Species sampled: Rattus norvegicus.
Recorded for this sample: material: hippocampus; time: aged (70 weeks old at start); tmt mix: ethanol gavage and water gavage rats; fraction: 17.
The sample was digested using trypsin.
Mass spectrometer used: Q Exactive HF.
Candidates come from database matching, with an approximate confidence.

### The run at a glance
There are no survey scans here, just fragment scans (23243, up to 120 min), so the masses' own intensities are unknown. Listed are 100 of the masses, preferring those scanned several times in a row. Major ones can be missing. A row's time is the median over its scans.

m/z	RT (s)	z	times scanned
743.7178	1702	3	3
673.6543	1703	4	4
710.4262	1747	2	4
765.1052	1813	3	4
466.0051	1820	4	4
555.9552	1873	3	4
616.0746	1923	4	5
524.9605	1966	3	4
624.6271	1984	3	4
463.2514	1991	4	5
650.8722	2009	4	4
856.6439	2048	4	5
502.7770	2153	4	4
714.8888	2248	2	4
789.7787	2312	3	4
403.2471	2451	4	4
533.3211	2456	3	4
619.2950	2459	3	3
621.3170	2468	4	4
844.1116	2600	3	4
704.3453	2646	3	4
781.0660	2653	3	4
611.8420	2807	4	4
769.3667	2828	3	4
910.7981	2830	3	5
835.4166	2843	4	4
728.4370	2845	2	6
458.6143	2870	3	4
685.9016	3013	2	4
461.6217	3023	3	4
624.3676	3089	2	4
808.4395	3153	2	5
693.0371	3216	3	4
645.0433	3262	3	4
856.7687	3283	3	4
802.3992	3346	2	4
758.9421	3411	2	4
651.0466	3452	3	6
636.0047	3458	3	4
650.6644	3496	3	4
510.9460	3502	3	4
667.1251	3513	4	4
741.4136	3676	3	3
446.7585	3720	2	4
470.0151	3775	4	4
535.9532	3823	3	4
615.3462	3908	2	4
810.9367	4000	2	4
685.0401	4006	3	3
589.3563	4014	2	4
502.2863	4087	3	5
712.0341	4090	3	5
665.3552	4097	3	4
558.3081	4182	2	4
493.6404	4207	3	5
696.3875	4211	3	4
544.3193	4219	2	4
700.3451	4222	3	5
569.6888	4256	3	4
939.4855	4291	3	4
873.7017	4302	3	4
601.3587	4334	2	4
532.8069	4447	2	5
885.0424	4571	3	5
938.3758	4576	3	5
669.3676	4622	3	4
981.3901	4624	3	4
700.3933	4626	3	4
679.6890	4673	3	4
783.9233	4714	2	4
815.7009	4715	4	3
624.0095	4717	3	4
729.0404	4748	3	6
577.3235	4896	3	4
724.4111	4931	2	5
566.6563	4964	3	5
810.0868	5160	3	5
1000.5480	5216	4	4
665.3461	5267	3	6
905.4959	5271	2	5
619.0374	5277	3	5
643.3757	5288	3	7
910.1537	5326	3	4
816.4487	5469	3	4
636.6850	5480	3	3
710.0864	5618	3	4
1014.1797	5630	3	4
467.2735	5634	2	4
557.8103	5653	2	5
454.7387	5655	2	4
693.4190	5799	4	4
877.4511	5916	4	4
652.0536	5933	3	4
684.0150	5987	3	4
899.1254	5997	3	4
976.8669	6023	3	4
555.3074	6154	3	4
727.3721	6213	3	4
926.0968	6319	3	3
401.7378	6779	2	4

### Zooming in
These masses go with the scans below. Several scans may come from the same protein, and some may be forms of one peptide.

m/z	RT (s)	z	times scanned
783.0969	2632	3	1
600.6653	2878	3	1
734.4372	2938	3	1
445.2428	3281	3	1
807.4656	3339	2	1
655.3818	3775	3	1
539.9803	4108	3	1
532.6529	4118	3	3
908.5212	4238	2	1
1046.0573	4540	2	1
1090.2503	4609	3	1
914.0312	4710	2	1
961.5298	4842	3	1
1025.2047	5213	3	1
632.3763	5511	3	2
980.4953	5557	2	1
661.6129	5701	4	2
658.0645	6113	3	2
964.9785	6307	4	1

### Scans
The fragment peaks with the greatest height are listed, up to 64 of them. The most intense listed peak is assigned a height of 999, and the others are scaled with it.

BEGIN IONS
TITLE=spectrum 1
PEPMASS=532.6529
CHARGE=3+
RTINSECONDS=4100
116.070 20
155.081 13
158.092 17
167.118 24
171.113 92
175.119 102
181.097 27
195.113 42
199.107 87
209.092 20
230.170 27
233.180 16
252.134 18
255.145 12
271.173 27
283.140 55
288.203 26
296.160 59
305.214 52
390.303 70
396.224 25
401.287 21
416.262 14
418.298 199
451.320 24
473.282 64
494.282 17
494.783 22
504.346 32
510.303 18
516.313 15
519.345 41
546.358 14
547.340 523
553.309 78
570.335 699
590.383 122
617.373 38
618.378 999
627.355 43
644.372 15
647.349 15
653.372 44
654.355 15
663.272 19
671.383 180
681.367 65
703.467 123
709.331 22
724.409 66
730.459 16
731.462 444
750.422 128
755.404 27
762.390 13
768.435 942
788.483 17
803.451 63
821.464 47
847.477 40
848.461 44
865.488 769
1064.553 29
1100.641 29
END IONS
Shortlist:
1. (tmtpro)-LEALPPTPGQLR, near certain, 99%
Source protein: RGD1563224 protein (Tmem65, A1L1L9)
Assigned peaks: 155.081 = PG internal; 158.092 = y1-NH3; 167.118 = PP-CO internal; 171.113 = PT-CO internal; 175.119 = y1; 181.097 = PT-H2O internal; 195.113 = PP internal; 199.107 = PT internal; 271.173 = y2-NH3; 283.140 = PGQ internal; 288.203 = y2; 296.160 = PPT internal; 305.214 = intact tag; 390.303 = a1; 396.224 = PGQL internal; 416.262 = y3; 418.298 = b1; 473.282 = y4; 519.345 = a2; 547.340 = b2; 553.309 = y5-NH3; 570.335 = y5; 590.383 = a3; 618.378 = b3; 653.372 = y6-H2O; 654.355 = y6-NH3; 671.383 = y6; 703.467 = a4; 731.462 = b4; 750.422 = y7-H2O; 768.435 = y7; 847.477 = y8-H2O; 848.461 = y8-NH3; 865.488 = y8

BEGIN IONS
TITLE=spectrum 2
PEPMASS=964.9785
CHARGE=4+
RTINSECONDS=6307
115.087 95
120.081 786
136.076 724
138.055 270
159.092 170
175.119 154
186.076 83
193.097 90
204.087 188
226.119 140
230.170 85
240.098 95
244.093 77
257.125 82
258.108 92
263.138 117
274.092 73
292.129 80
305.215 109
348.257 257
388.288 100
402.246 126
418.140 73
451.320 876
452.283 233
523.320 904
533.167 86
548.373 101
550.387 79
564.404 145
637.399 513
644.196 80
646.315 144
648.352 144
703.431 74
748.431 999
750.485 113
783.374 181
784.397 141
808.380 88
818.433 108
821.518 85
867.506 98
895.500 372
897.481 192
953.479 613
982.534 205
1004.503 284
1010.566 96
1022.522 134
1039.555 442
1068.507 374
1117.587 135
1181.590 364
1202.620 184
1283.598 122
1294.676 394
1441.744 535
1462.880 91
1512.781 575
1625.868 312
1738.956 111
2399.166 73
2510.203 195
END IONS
Shortlist:
1. (tmtpro)-FAPQFSGYQQQDC(cam)QELLAFLLDGLHEDLNR, near certain, 99%
Source protein: Ubiquitin carboxyl-terminal hydrolase 15 (Usp15, Q9R085)
Assigned peaks: 120.081 = imm(F); 136.076 = imm(Y); 175.119 = y1; 226.119 = PQ internal; 240.098 = QE-H2O internal; 244.093 = QD internal; 257.125 = QQ internal; 258.108 = QE internal; 292.129 = YQ internal; 305.215 = intact tag; 402.246 = y3; 418.140 = C(cam)QE internal; 452.283 = b1; 523.320 = b2; 533.167 = DC(cam)QE internal; 646.315 = y5; 748.431 = b4; 783.374 = y6; 867.506 = a5; 895.500 = b5; 953.479 = y8; 982.534 = b6; 1022.522 = b7-NH3; 1039.555 = b7; 1068.507 = y9; 1181.590 = y10; 1202.620 = b8; 1294.676 = y11; 1441.744 = y12; 1512.781 = y13; 1625.868 = y14; 1738.956 = y15; 2399.166 = y20; 2510.203 = y21-NH3

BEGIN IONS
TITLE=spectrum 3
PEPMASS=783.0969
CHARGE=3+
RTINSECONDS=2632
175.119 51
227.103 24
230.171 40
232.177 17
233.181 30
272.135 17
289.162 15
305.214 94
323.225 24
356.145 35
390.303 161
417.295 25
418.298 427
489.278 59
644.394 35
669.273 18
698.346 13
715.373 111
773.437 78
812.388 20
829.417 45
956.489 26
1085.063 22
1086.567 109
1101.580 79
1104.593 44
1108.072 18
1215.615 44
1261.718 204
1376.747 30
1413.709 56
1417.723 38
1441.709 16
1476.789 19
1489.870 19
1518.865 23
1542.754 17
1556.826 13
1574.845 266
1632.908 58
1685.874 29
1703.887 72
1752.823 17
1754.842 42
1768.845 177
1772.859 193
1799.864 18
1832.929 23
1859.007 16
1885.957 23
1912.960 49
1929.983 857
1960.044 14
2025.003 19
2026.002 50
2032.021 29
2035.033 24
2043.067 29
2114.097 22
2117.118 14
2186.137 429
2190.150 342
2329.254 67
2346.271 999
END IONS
Shortlist:
1. (tmtpro)-IPEEPTDK(tmtpro)NPETVNR, near certain, 99%
Source protein: Muscular LMNA-interacting protein (Mlip, A0A096MK47)
Assigned peaks: 175.119 = y1; 227.103 = PE internal; 272.135 = y2-NH3; 289.162 = y2; 305.214 = intact tag; 356.145 = PEE internal; 390.303 = a1; 418.298 = b1; 489.278 = y4; 644.394 = b3; 669.273 = PEEPTD internal; 698.346 = y6-NH3; 715.373 = y6; 773.437 = b4; 812.388 = y7-NH3; 829.417 = y7; 956.489 = y14-H2O^2; 1086.567 = b7; 1261.718 = y8; 1376.747 = y9; 1518.865 = b8; 1556.826 = y11-H2O; 1574.845 = y11; 1632.908 = b9; 1685.874 = y12-H2O; 1703.887 = y12; 1832.929 = y13; 1859.007 = b11; 1912.960 = y14-NH3; 1929.983 = y14; 1960.044 = b12

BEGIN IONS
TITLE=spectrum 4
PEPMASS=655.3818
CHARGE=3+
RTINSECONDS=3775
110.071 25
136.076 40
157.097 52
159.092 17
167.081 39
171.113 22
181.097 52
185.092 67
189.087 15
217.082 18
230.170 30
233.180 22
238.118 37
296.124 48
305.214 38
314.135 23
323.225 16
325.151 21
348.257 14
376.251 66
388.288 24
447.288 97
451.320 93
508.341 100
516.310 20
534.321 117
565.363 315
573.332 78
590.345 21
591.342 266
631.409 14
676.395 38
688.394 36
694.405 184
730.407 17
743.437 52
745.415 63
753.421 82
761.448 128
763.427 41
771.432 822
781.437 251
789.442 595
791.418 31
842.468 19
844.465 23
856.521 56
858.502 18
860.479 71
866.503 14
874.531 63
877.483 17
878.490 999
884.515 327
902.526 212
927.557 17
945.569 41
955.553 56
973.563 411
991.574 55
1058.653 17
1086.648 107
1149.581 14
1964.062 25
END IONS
Shortlist:
1. (tmtpro)-AASGPTLALPSEGGK(tmtpro), near certain, 99%
Source protein: Potassium sodium-activated channel subfamily T member 2 (Kcnt2, A0A0G2K0H1)
Assigned peaks: 157.097 = PS-CO internal; 167.081 = PS-H2O internal; 185.092 = PS internal; 189.087 = SE-CO internal; 217.082 = SE internal; 296.124 = PSE-H2O internal; 305.214 = intact tag; 314.135 = PSE internal; 348.257 = a1; 376.251 = b1; 447.288 = b2; 451.320 = y1; 508.341 = y2; 516.310 = b3-H2O; 534.321 = b3; 565.363 = y3; 573.332 = b4-H2O; 591.342 = b4; 676.395 = y4-H2O; 688.394 = b5; 694.405 = y4; 761.448 = a6; 763.427 = y5-H2O; 771.432 = b6-H2O; 781.437 = y5; 789.442 = b6; 860.479 = y6-H2O; 874.531 = a7; 878.490 = y6; 884.515 = b7-H2O; 902.526 = b7; 945.569 = a8; 955.553 = b8-H2O; 973.563 = b8; 991.574 = y7; 1058.653 = a9; 1086.648 = b9

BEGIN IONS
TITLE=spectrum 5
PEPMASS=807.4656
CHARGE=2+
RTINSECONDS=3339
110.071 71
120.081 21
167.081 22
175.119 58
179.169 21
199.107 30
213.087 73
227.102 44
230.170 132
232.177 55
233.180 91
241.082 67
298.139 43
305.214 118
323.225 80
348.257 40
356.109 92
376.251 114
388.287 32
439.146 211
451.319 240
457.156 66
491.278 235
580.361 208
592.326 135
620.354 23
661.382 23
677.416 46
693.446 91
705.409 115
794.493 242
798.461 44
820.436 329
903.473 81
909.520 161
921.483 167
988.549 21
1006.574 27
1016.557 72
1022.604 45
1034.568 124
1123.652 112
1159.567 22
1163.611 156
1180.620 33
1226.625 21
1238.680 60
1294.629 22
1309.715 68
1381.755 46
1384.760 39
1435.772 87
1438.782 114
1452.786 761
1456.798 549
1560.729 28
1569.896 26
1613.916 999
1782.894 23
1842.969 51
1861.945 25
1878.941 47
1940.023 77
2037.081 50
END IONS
Shortlist:
1. (tmtpro)-ADTIDTIEK(tmtpro), near certain, 99%
Source protein: Ubiquitin carboxyl-terminal hydrolase 15 (Usp15, Q9R085)
Assigned peaks: 305.214 = intact tag; 348.257 = a1; 376.251 = b1; 451.319 = y1; 491.278 = b2; 580.361 = y2; 592.326 = b3; 677.416 = a4; 693.446 = y3; 705.409 = b4; 794.493 = y4; 798.461 = precursor-H2O^2; 820.436 = b5; 903.473 = b6-H2O; 909.520 = y5; 921.483 = b6; 1006.574 = a7; 1016.557 = b7-H2O; 1022.604 = y6; 1034.568 = b7; 1123.652 = y7; 1163.611 = b8; 1238.680 = y8; 1613.916 = precursor

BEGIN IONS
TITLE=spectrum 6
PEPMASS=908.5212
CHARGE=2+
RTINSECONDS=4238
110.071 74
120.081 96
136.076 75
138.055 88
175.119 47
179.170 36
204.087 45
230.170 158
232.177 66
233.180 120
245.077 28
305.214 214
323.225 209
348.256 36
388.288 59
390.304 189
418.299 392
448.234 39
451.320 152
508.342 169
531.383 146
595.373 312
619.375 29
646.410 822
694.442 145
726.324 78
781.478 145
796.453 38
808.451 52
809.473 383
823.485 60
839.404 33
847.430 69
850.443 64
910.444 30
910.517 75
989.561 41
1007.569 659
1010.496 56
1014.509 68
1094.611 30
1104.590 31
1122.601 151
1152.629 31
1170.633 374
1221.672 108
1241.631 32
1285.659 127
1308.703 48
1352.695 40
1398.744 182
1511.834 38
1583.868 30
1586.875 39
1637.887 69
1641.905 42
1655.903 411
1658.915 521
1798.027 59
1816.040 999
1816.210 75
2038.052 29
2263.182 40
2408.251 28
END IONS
Shortlist:
1. (tmtpro)-ILDYPSEVSGK(tmtpro), near certain, 99%
Source protein: Muscular LMNA-interacting protein (Mlip, A0A096MK47)
Assigned peaks: 136.076 = imm(Y); 305.214 = intact tag; 390.304 = a1; 418.299 = b1; 451.320 = y1; 508.342 = y2; 531.383 = b2; 595.373 = y3; 646.410 = b3; 694.442 = y4; 781.478 = a4; 809.473 = b4; 823.485 = y5; 910.517 = y6; 989.561 = y7-H2O; 1007.569 = y7; 1094.611 = a7; 1104.590 = b7-H2O; 1122.601 = b7; 1152.629 = y8-H2O; 1170.633 = y8; 1221.672 = b8; 1285.659 = y9; 1308.703 = b9; 1398.744 = y10; 1816.040 = precursor

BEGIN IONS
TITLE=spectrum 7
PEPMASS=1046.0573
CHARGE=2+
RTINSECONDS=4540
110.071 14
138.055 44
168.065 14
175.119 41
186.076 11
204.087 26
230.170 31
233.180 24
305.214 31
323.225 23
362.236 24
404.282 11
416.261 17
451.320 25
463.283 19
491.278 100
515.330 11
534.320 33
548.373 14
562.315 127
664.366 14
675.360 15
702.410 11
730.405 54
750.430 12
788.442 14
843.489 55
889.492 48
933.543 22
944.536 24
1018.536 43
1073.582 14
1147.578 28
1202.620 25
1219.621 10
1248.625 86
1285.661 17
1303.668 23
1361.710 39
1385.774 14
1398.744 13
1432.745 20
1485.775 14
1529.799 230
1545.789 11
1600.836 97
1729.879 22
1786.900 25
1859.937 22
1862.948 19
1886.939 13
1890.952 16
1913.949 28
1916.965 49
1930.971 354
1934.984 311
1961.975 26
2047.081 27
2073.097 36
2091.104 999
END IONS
Shortlist:
1. (tmtpro)-GEAPAITEETLC(cam)VGLAR, near certain, 99%
Source protein: diphthine methyl ester synthase (Dph5, F7F6W5)
Assigned peaks: 175.119 = y1; 305.214 = intact tag; 362.236 = b1; 416.261 = y4; 463.283 = a2; 491.278 = b2; 515.330 = y5; 534.320 = a3; 562.315 = b3; 675.360 = y6; 702.410 = a5; 730.405 = b5; 788.442 = y7; 843.489 = b6; 889.492 = y8; 944.536 = b7; 1018.536 = y9; 1073.582 = b8; 1147.578 = y10; 1202.620 = b9; 1248.625 = y11; 1285.661 = b10-H2O; 1303.668 = b10; 1361.710 = y12; 1398.744 = b11-H2O; 1432.745 = y13; 1529.799 = y14; 1600.836 = y15; 1729.879 = y16; 2091.104 = precursor

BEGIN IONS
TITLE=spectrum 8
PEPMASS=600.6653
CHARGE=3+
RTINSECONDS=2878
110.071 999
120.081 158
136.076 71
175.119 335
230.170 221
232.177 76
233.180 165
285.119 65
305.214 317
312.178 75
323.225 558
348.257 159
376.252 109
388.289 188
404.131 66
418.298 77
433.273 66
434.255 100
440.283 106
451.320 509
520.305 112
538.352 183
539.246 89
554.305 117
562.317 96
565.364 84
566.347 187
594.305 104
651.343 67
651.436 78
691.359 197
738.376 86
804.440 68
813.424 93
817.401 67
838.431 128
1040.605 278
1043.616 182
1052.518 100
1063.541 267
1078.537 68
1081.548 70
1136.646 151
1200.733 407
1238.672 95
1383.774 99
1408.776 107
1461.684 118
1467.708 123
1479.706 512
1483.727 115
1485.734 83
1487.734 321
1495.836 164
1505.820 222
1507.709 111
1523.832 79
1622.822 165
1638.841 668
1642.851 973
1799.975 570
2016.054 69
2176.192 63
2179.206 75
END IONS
Shortlist:
1. (tmtpro)-AADELEEMK(tmtpro)R, very likely, 90%
Source protein: Transcription elongation factor A protein-like 1 (Tceal1, Q5PPP3)
Assigned peaks: 175.119 = y1; 305.214 = intact tag; 348.257 = a1; 376.252 = b1; 434.255 = y4^2; 562.317 = b3; 691.359 = b4; 804.440 = b5; 1238.672 = y7; 1799.975 = precursor

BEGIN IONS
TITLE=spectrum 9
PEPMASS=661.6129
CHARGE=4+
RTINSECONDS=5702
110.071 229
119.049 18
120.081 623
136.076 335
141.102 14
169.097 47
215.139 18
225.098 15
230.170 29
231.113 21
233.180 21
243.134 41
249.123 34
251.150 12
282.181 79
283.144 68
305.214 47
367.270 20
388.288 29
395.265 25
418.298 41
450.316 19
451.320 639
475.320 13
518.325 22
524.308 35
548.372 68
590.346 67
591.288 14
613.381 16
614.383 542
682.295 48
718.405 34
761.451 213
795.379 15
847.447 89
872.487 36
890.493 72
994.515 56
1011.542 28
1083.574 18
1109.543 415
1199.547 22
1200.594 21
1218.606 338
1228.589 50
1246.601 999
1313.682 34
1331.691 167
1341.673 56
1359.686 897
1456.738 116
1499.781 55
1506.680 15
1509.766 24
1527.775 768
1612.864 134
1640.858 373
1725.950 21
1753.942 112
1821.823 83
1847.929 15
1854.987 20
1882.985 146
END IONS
Shortlist:
1. (tmtpro)-IGDQEFDHLPALLEFYK(tmtpro), near certain, 99%
Source protein: Crk-like protein (Crkl, Q5U2U2)
Assigned peaks: 110.071 = imm(H); 120.081 = imm(F); 136.076 = imm(Y); 141.102 = PA-CO internal; 169.097 = PA internal; 215.139 = LE-CO internal; 243.134 = LE internal; 251.150 = HL internal; 282.181 = LPA internal; 305.214 = intact tag; 395.265 = LPAL internal; 418.298 = b1; 451.320 = y1; 475.320 = b2; 524.308 = PALLE internal; 590.346 = b3; 614.383 = y2; 718.405 = b4; 761.451 = y3; 847.447 = b5; 872.487 = y4-H2O; 890.493 = y4; 994.515 = b6; 1109.543 = b7; 1218.606 = a8; 1228.589 = b8-H2O; 1246.601 = b8; 1331.691 = a9; 1341.673 = b9-H2O; 1359.686 = b9; 1456.738 = b10; 1499.781 = a11; 1509.766 = b11-H2O; 1527.775 = b11; 1612.864 = a12; 1640.858 = b12; 1725.950 = a13; 1753.942 = b13; 1854.987 = a14; 1882.985 = b14

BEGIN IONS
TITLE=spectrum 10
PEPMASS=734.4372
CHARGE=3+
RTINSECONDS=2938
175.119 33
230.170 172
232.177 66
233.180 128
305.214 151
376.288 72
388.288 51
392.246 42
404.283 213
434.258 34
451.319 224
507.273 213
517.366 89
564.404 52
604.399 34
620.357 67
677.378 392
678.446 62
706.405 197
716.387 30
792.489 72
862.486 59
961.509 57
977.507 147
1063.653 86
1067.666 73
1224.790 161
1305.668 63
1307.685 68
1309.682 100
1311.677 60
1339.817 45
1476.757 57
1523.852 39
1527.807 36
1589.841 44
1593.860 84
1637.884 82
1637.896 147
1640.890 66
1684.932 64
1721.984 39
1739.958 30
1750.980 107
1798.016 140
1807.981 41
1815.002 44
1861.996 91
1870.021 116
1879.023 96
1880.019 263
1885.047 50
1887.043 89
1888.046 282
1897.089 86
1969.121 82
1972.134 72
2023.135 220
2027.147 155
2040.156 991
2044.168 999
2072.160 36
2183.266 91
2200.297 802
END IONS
Shortlist:
1. (tmtpro)-VLSEEDK(tmtpro)NNIK(tmtpro), near certain, 99%
Source protein: a variant or close relative of Hemoglobin subunit alpha-1/2 (Hba1, P01946)
Assigned peaks: 305.214 = intact tag; 376.288 = a1; 404.283 = b1; 451.319 = y1; 517.366 = b2; 564.404 = y2; 604.399 = b3; 678.446 = y3; 792.489 = y4; 862.486 = b5; 977.507 = b6; 1224.790 = y5; 1339.817 = y6; 1523.852 = b8; 1637.896 = b9; 1684.932 = y9; 1750.980 = b10; 1798.016 = y10

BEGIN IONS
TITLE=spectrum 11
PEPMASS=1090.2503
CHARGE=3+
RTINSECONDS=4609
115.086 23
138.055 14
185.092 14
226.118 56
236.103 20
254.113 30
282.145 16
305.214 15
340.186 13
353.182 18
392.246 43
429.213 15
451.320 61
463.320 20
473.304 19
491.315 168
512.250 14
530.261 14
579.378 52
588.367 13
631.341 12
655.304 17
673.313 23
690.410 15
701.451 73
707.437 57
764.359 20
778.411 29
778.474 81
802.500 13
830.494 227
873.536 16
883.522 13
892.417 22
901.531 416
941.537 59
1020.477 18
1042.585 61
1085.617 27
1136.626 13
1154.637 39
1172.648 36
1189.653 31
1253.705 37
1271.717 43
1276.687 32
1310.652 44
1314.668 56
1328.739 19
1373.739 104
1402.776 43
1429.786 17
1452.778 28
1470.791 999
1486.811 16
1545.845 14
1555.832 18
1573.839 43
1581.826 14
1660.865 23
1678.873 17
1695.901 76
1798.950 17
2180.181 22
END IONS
Shortlist:
1. (tmtpro)-SVPLEAPSSVGTGSPQPPSFTYAQQK(tmtpro), near certain, 99%
Source protein: Zyxin (Zyx, D4A7U1)
Assigned peaks: 185.092 = PS internal; 226.118 = PQ internal; 282.145 = PPS internal; 305.214 = intact tag; 340.186 = PLE internal; 392.246 = b1; 429.213 = PPSF internal; 451.320 = y1; 463.320 = a2; 473.304 = b2-H2O; 491.315 = b2; 530.261 = PPSFT internal; 579.378 = y2; 588.367 = b3; 690.410 = y3-NH3; 701.451 = b4; 707.437 = y3; 778.474 = y4; 802.500 = a5; 830.494 = b5; 873.536 = a6; 883.522 = b6-H2O; 901.531 = b6; 941.537 = y5; 1042.585 = y6; 1085.617 = b8; 1154.637 = b9-H2O; 1172.648 = b9; 1189.653 = y7; 1253.705 = b10-H2O; 1271.717 = b10; 1276.687 = y8; 1328.739 = b11; 1373.739 = y9; 1429.786 = b12; 1452.778 = y10-H2O; 1470.791 = y10; 1486.811 = b13; 1545.845 = a14; 1555.832 = b14-H2O; 1573.839 = b14; 1581.826 = y11-NH3; 1678.873 = y12-NH3; 1695.901 = y12; 1798.950 = b16

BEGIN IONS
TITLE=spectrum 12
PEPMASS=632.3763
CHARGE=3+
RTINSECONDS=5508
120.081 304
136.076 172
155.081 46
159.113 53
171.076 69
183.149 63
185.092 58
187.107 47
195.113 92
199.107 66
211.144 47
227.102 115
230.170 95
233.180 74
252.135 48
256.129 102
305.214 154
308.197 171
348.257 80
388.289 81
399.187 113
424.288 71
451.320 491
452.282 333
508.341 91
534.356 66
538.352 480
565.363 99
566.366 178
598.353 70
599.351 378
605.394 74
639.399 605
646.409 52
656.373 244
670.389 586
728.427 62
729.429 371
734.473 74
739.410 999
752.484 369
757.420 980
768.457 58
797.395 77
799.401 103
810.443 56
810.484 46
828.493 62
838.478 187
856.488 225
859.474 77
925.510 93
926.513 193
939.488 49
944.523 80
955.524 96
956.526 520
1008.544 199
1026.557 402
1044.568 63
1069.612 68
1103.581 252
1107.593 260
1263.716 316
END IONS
Shortlist:
1. (tmtpro)-FFASVSTVLTSK(tmtpro), near certain, 99%
Source protein: a variant or close relative of Hemoglobin subunit alpha-1/2 (Hba1, P01946)
Assigned peaks: 120.081 = imm(F); 159.113 = SV-CO internal; 187.107 = SV internal; 305.214 = intact tag; 424.288 = a1; 451.320 = y1; 452.282 = b1; 538.352 = y2; 599.351 = b2; 639.399 = y3; 670.389 = b3; 729.429 = a4; 734.473 = y4-H2O; 739.410 = b4-H2O; 752.484 = y4; 757.420 = b4; 828.493 = a5; 838.478 = b5-H2O; 856.488 = b5; 925.510 = b6-H2O; 1026.557 = b7-H2O; 1044.568 = b7

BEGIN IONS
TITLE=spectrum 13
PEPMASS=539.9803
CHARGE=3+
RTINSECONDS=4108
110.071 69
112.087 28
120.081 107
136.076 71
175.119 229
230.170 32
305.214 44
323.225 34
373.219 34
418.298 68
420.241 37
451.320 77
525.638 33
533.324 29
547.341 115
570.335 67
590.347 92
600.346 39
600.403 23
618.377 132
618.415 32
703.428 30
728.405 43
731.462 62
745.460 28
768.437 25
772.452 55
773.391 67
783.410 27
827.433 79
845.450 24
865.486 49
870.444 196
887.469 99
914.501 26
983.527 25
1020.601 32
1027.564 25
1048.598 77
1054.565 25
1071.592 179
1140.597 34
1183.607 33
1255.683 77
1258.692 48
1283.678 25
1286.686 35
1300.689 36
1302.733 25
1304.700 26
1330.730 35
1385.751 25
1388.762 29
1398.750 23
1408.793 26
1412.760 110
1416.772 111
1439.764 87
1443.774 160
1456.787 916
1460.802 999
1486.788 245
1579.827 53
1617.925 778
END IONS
Shortlist: unassigned

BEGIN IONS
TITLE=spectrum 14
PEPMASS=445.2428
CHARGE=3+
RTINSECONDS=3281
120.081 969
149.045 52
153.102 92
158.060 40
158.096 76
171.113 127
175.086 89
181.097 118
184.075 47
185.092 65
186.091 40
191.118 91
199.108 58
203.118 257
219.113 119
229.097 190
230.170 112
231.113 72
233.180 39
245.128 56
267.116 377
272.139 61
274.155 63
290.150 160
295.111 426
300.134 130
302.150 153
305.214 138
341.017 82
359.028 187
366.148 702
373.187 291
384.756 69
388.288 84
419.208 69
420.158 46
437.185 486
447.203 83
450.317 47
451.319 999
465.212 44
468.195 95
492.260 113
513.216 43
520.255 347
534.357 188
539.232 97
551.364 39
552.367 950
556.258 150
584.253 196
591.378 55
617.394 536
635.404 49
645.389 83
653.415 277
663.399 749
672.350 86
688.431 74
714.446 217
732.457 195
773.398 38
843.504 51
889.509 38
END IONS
Shortlist:
1. M(ox)FAAFPTTK(tmtpro), near certain, 99%
Source protein: Hemoglobin subunit alpha-1/2 (Hba1, P01946) (or a close relative)
Assigned peaks: 120.081 = imm(F); 171.113 = PT-CO internal; 181.097 = PT-H2O internal; 191.118 = FA-CO internal; 199.108 = PT internal; 219.113 = FA internal; 231.113 = b2-CH4SO; 245.128 = FP internal; 267.116 = a2; 290.150 = FAA internal; 295.111 = b2; 302.150 = b3-CH4SO; 305.214 = intact tag; 366.148 = b3; 373.187 = b4-CH4SO; 437.185 = b4; 451.319 = y1; 520.255 = b5-CH4SO; 534.357 = y2-H2O; 552.367 = y2; 556.258 = a5; 584.253 = b5; 635.404 = y3-H2O; 653.415 = y3; 732.457 = y4-H2O

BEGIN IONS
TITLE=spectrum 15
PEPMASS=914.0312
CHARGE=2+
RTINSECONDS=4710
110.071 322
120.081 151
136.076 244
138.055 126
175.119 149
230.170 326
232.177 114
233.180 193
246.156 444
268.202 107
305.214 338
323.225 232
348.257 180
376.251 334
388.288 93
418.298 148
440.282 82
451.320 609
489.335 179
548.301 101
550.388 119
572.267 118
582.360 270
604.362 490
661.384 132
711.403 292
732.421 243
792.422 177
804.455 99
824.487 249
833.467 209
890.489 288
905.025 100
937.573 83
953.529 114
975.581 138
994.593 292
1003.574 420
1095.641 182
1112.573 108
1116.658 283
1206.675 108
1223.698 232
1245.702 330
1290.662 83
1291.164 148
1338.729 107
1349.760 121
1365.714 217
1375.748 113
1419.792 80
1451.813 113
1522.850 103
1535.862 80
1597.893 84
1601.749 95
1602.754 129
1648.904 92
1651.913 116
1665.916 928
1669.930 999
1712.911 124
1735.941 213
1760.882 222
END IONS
Shortlist:
1. (tmtpro)-ALDQTGLLEMK(tmtpro), near certain, 99%
Source protein: Protein transport protein SEC23 (Sec23a, F7F6X6)
Assigned peaks: 305.214 = intact tag; 348.257 = a1; 376.251 = b1; 451.320 = y1; 489.335 = b2; 582.360 = y2; 604.362 = b3; 711.403 = y3; 732.421 = b4; 824.487 = y4; 833.467 = b5; 890.489 = b6; 905.025 = precursor-H2O^2; 937.573 = y5; 975.581 = a7; 994.593 = y6; 1003.574 = b7; 1095.641 = y7; 1116.658 = b8; 1206.675 = y8-NH3; 1223.698 = y8; 1245.702 = b9; 1338.729 = y9; 1451.813 = y10

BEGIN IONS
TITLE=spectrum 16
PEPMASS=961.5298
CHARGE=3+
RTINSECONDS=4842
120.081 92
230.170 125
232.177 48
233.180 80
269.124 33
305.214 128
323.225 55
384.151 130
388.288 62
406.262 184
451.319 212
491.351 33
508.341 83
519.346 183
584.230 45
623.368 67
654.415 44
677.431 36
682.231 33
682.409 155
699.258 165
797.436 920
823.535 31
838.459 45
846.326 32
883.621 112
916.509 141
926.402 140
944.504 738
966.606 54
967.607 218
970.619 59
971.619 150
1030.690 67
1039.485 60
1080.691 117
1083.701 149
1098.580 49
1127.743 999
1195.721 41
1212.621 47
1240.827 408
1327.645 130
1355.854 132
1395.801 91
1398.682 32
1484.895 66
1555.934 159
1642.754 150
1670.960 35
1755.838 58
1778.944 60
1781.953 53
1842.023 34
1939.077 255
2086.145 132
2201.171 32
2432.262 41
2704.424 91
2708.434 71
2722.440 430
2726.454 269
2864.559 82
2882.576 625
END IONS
Shortlist:
1. (tmtpro)-TLYDFPGNDAEDLPFK(tmtpro)K(tmtpro), near certain, 99%
Source protein: Crk-like protein (Crkl, Q5U2U2)
Assigned peaks: 120.081 = imm(F); 269.124 = PGN internal; 305.214 = intact tag; 384.151 = PGND internal; 406.262 = b1; 451.319 = y1; 491.351 = a2; 519.346 = b2; 584.230 = PGNDAE internal; 654.415 = a3; 677.431 = PFK(tmtpro) internal; 682.409 = b3; 797.436 = b4; 883.621 = y2; 916.509 = a5; 944.504 = b5; 1030.690 = y3; 1098.580 = b7; 1127.743 = y4; 1212.621 = b8; 1240.827 = y5; 1327.645 = b9; 1355.854 = y6; 1398.682 = b10; 1484.895 = y7; 1555.934 = y8; 1642.754 = b12; 1670.960 = y9; 1755.838 = b13; 1842.023 = y11; 1939.077 = y12; 2086.145 = y13; 2201.171 = y14; 2432.262 = b16; 2882.576 = precursor

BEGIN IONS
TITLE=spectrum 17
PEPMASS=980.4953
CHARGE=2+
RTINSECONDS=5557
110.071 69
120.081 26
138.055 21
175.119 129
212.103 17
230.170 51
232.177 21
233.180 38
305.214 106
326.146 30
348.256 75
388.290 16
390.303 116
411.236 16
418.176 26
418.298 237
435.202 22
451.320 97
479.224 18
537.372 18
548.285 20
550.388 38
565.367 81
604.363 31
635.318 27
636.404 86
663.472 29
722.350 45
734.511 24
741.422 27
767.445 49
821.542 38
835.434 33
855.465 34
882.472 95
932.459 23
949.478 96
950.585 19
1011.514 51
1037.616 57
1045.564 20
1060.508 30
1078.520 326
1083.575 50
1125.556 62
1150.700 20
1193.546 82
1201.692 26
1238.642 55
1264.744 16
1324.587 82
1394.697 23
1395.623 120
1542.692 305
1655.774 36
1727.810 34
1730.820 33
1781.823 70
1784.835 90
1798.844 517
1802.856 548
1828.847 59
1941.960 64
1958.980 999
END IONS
Shortlist:
1. (tmtpro)-IFAMDENLSSIMER, near certain, 99%
Source protein: Ubiquitin carboxyl-terminal hydrolase 15 (Usp15, Q9R085)
Assigned peaks: 120.081 = imm(F); 175.119 = y1; 305.214 = intact tag; 390.303 = a1; 418.176 = y3-NH3; 418.298 = b1; 435.202 = y3; 537.372 = a2; 548.285 = y4; 565.367 = b2; 635.318 = y5; 636.404 = b3; 722.350 = y6; 767.445 = b4; 835.434 = y7; 882.472 = b5; 932.459 = y8-NH3; 949.478 = y8; 1011.514 = b6; 1060.508 = y9-H2O; 1078.520 = y9; 1125.556 = b7; 1193.546 = y10; 1238.642 = b8; 1324.587 = y11; 1394.697 = b10-H2O; 1395.623 = y12; 1542.692 = y13

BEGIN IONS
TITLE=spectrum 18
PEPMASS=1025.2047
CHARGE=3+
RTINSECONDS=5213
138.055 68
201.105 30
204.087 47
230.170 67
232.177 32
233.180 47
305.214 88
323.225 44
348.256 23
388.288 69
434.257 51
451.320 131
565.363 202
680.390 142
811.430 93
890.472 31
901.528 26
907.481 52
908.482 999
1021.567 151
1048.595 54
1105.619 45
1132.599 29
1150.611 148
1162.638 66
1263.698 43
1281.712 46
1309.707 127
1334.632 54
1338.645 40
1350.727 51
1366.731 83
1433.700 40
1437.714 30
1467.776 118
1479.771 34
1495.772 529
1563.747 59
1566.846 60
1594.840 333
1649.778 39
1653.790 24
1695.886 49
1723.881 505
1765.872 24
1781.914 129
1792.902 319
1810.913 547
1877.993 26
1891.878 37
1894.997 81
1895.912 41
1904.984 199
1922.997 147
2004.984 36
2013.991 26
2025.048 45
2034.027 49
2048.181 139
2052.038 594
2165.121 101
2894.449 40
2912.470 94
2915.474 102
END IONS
Shortlist: none found

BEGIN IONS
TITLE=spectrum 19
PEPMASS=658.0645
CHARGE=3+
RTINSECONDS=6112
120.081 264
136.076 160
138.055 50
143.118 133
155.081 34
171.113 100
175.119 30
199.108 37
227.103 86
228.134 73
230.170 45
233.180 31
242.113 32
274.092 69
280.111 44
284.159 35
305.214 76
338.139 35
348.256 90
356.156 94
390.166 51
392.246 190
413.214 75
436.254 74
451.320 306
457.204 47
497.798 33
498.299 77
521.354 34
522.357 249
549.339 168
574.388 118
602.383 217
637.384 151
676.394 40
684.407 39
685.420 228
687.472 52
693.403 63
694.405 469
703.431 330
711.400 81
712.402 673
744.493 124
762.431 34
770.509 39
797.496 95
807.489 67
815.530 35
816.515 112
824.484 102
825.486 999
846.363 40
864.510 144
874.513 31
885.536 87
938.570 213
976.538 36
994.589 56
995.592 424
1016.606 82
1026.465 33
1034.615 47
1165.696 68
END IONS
Shortlist:
1. (tmtpro)-MLYLIGLGLGDAK(tmtpro), near certain, 99%
Source protein: diphthine methyl ester synthase (Dph5, F7F6W5)
Assigned peaks: 136.076 = imm(Y); 143.118 = IG-CO internal; 171.113 = IG internal; 228.134 = GLG internal; 305.214 = intact tag; 436.254 = b1; 451.320 = y1; 522.357 = y2; 549.339 = b2; 637.384 = y3; 676.394 = y4-H2O; 684.407 = a3; 694.405 = y4; 712.402 = b3; 797.496 = a4; 807.489 = y5; 825.486 = b4; 864.510 = y6; 938.570 = b5; 995.592 = b6; 1016.606 = y8-H2O; 1034.615 = y8; 1165.696 = b8

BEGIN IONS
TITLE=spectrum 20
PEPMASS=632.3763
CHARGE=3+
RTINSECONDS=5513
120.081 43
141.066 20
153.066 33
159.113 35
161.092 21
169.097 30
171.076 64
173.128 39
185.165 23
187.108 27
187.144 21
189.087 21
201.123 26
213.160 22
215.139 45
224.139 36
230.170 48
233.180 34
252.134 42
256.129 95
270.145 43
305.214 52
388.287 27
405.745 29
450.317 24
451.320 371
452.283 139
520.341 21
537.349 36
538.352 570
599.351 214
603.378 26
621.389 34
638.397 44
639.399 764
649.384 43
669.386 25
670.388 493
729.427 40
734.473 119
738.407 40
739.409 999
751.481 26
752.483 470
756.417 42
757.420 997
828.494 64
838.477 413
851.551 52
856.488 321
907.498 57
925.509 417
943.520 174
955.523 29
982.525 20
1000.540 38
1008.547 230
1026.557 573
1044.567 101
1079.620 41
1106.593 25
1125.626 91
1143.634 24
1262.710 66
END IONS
Same precursor as scan 12 and at about the same time. Shared peaks include that scan's b3, b4, b5, b7, y1, y2, y3 and y4.
Shortlist:
1. (tmtpro)-FFASVSTVLTSK(tmtpro), near certain, 99%
Source protein: a variant or close relative of Hemoglobin subunit alpha-1/2 (Hba1, P01946)
Assigned peaks: 120.081 = imm(F); 159.113 = SV-CO internal; 161.092 = ST-CO internal; 169.097 = SV-H2O internal; 171.076 = ST-H2O internal; 173.128 = TV-CO internal; 185.165 = VL-CO internal; 187.108 = SV internal; 187.144 = LT-CO internal; 189.087 = ST internal; 201.123 = TV internal; 213.160 = VL internal; 215.139 = LT internal; 305.214 = intact tag; 451.320 = y1; 452.283 = b1; 520.341 = y2-H2O; 538.352 = y2; 599.351 = b2; 621.389 = y3-H2O; 639.399 = y3; 670.388 = b3; 729.427 = a4; 734.473 = y4-H2O; 739.409 = b4-H2O; 752.483 = y4; 757.420 = b4; 828.494 = a5; 838.477 = b5-H2O; 851.551 = y5; 856.488 = b5; 925.509 = b6-H2O; 943.520 = b6; 1026.557 = b7-H2O; 1044.567 = b7; 1125.626 = b8-H2O; 1143.634 = b8

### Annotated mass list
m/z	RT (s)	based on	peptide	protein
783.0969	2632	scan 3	(tmtpro)-IPEEPTDK(tmtpro)NPETVNR	Mlip
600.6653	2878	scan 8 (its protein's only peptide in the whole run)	(tmtpro)-AADELEEMK(tmtpro)R	Tceal1 (rests on one peptide)
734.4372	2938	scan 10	(tmtpro)-VLSEEDK(tmtpro)NNIK(tmtpro)	a variant or close relative of Hba1
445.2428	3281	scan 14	M(ox)FAAFPTTK(tmtpro)	Hba1 (or a close relative)
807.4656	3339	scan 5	(tmtpro)-ADTIDTIEK(tmtpro)	Usp15
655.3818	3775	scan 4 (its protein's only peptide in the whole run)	(tmtpro)-AASGPTLALPSEGGK(tmtpro)	Kcnt2 (rests on one peptide)
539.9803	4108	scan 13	unknown	-
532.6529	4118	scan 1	(tmtpro)-LEALPPTPGQLR	Tmem65
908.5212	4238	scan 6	(tmtpro)-ILDYPSEVSGK(tmtpro)	Mlip
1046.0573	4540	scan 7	(tmtpro)-GEAPAITEETLC(cam)VGLAR	Dph5
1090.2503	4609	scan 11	(tmtpro)-SVPLEAPSSVGTGSPQPPSFTYAQQK(tmtpro)	Zyx
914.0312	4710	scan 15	(tmtpro)-ALDQTGLLEMK(tmtpro)	Sec23a
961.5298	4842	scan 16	(tmtpro)-TLYDFPGNDAEDLPFK(tmtpro)K(tmtpro)	Crkl
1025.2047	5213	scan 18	unknown	-
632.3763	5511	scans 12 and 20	(tmtpro)-FFASVSTVLTSK(tmtpro)	a variant or close relative of Hba1
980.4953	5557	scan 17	(tmtpro)-IFAMDENLSSIMER	Usp15
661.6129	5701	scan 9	(tmtpro)-IGDQEFDHLPALLEFYK(tmtpro)	Crkl
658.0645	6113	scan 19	(tmtpro)-MLYLIGLGLGDAK(tmtpro)	Dph5
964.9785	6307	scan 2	(tmtpro)-FAPQFSGYQQQDC(cam)QELLAFLLDGLHEDLNR	Usp15

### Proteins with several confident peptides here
- Scans 2, 5 and 17: 3 peptides of Ubiquitin carboxyl-terminal hydrolase 15 (Usp15, Q9R085). These scans cover residues 155-163, 340-369 and 504-517 of its 952 residues.
- Scans 3 and 6: 2 peptides of Muscular LMNA-interacting protein (Mlip, A0A096MK47). These scans cover residues 53-67 and 88-98 of its 966 residues.
- Scans 7 and 19: 2 peptides of diphthine methyl ester synthase (Dph5, F7F6W5). These scans cover residues 1-13 and 208-224 of its 281 residues.
- Scans 9 and 16: 2 peptides of Crk-like protein (Crkl, Q5U2U2). These scans cover residues 73-89 and 130-146 of its 303 residues.
- Scans 10, 12, 14 and 20: 3 peptides of Hemoglobin subunit alpha-1/2 (Hba1, P01946) or of its close relatives.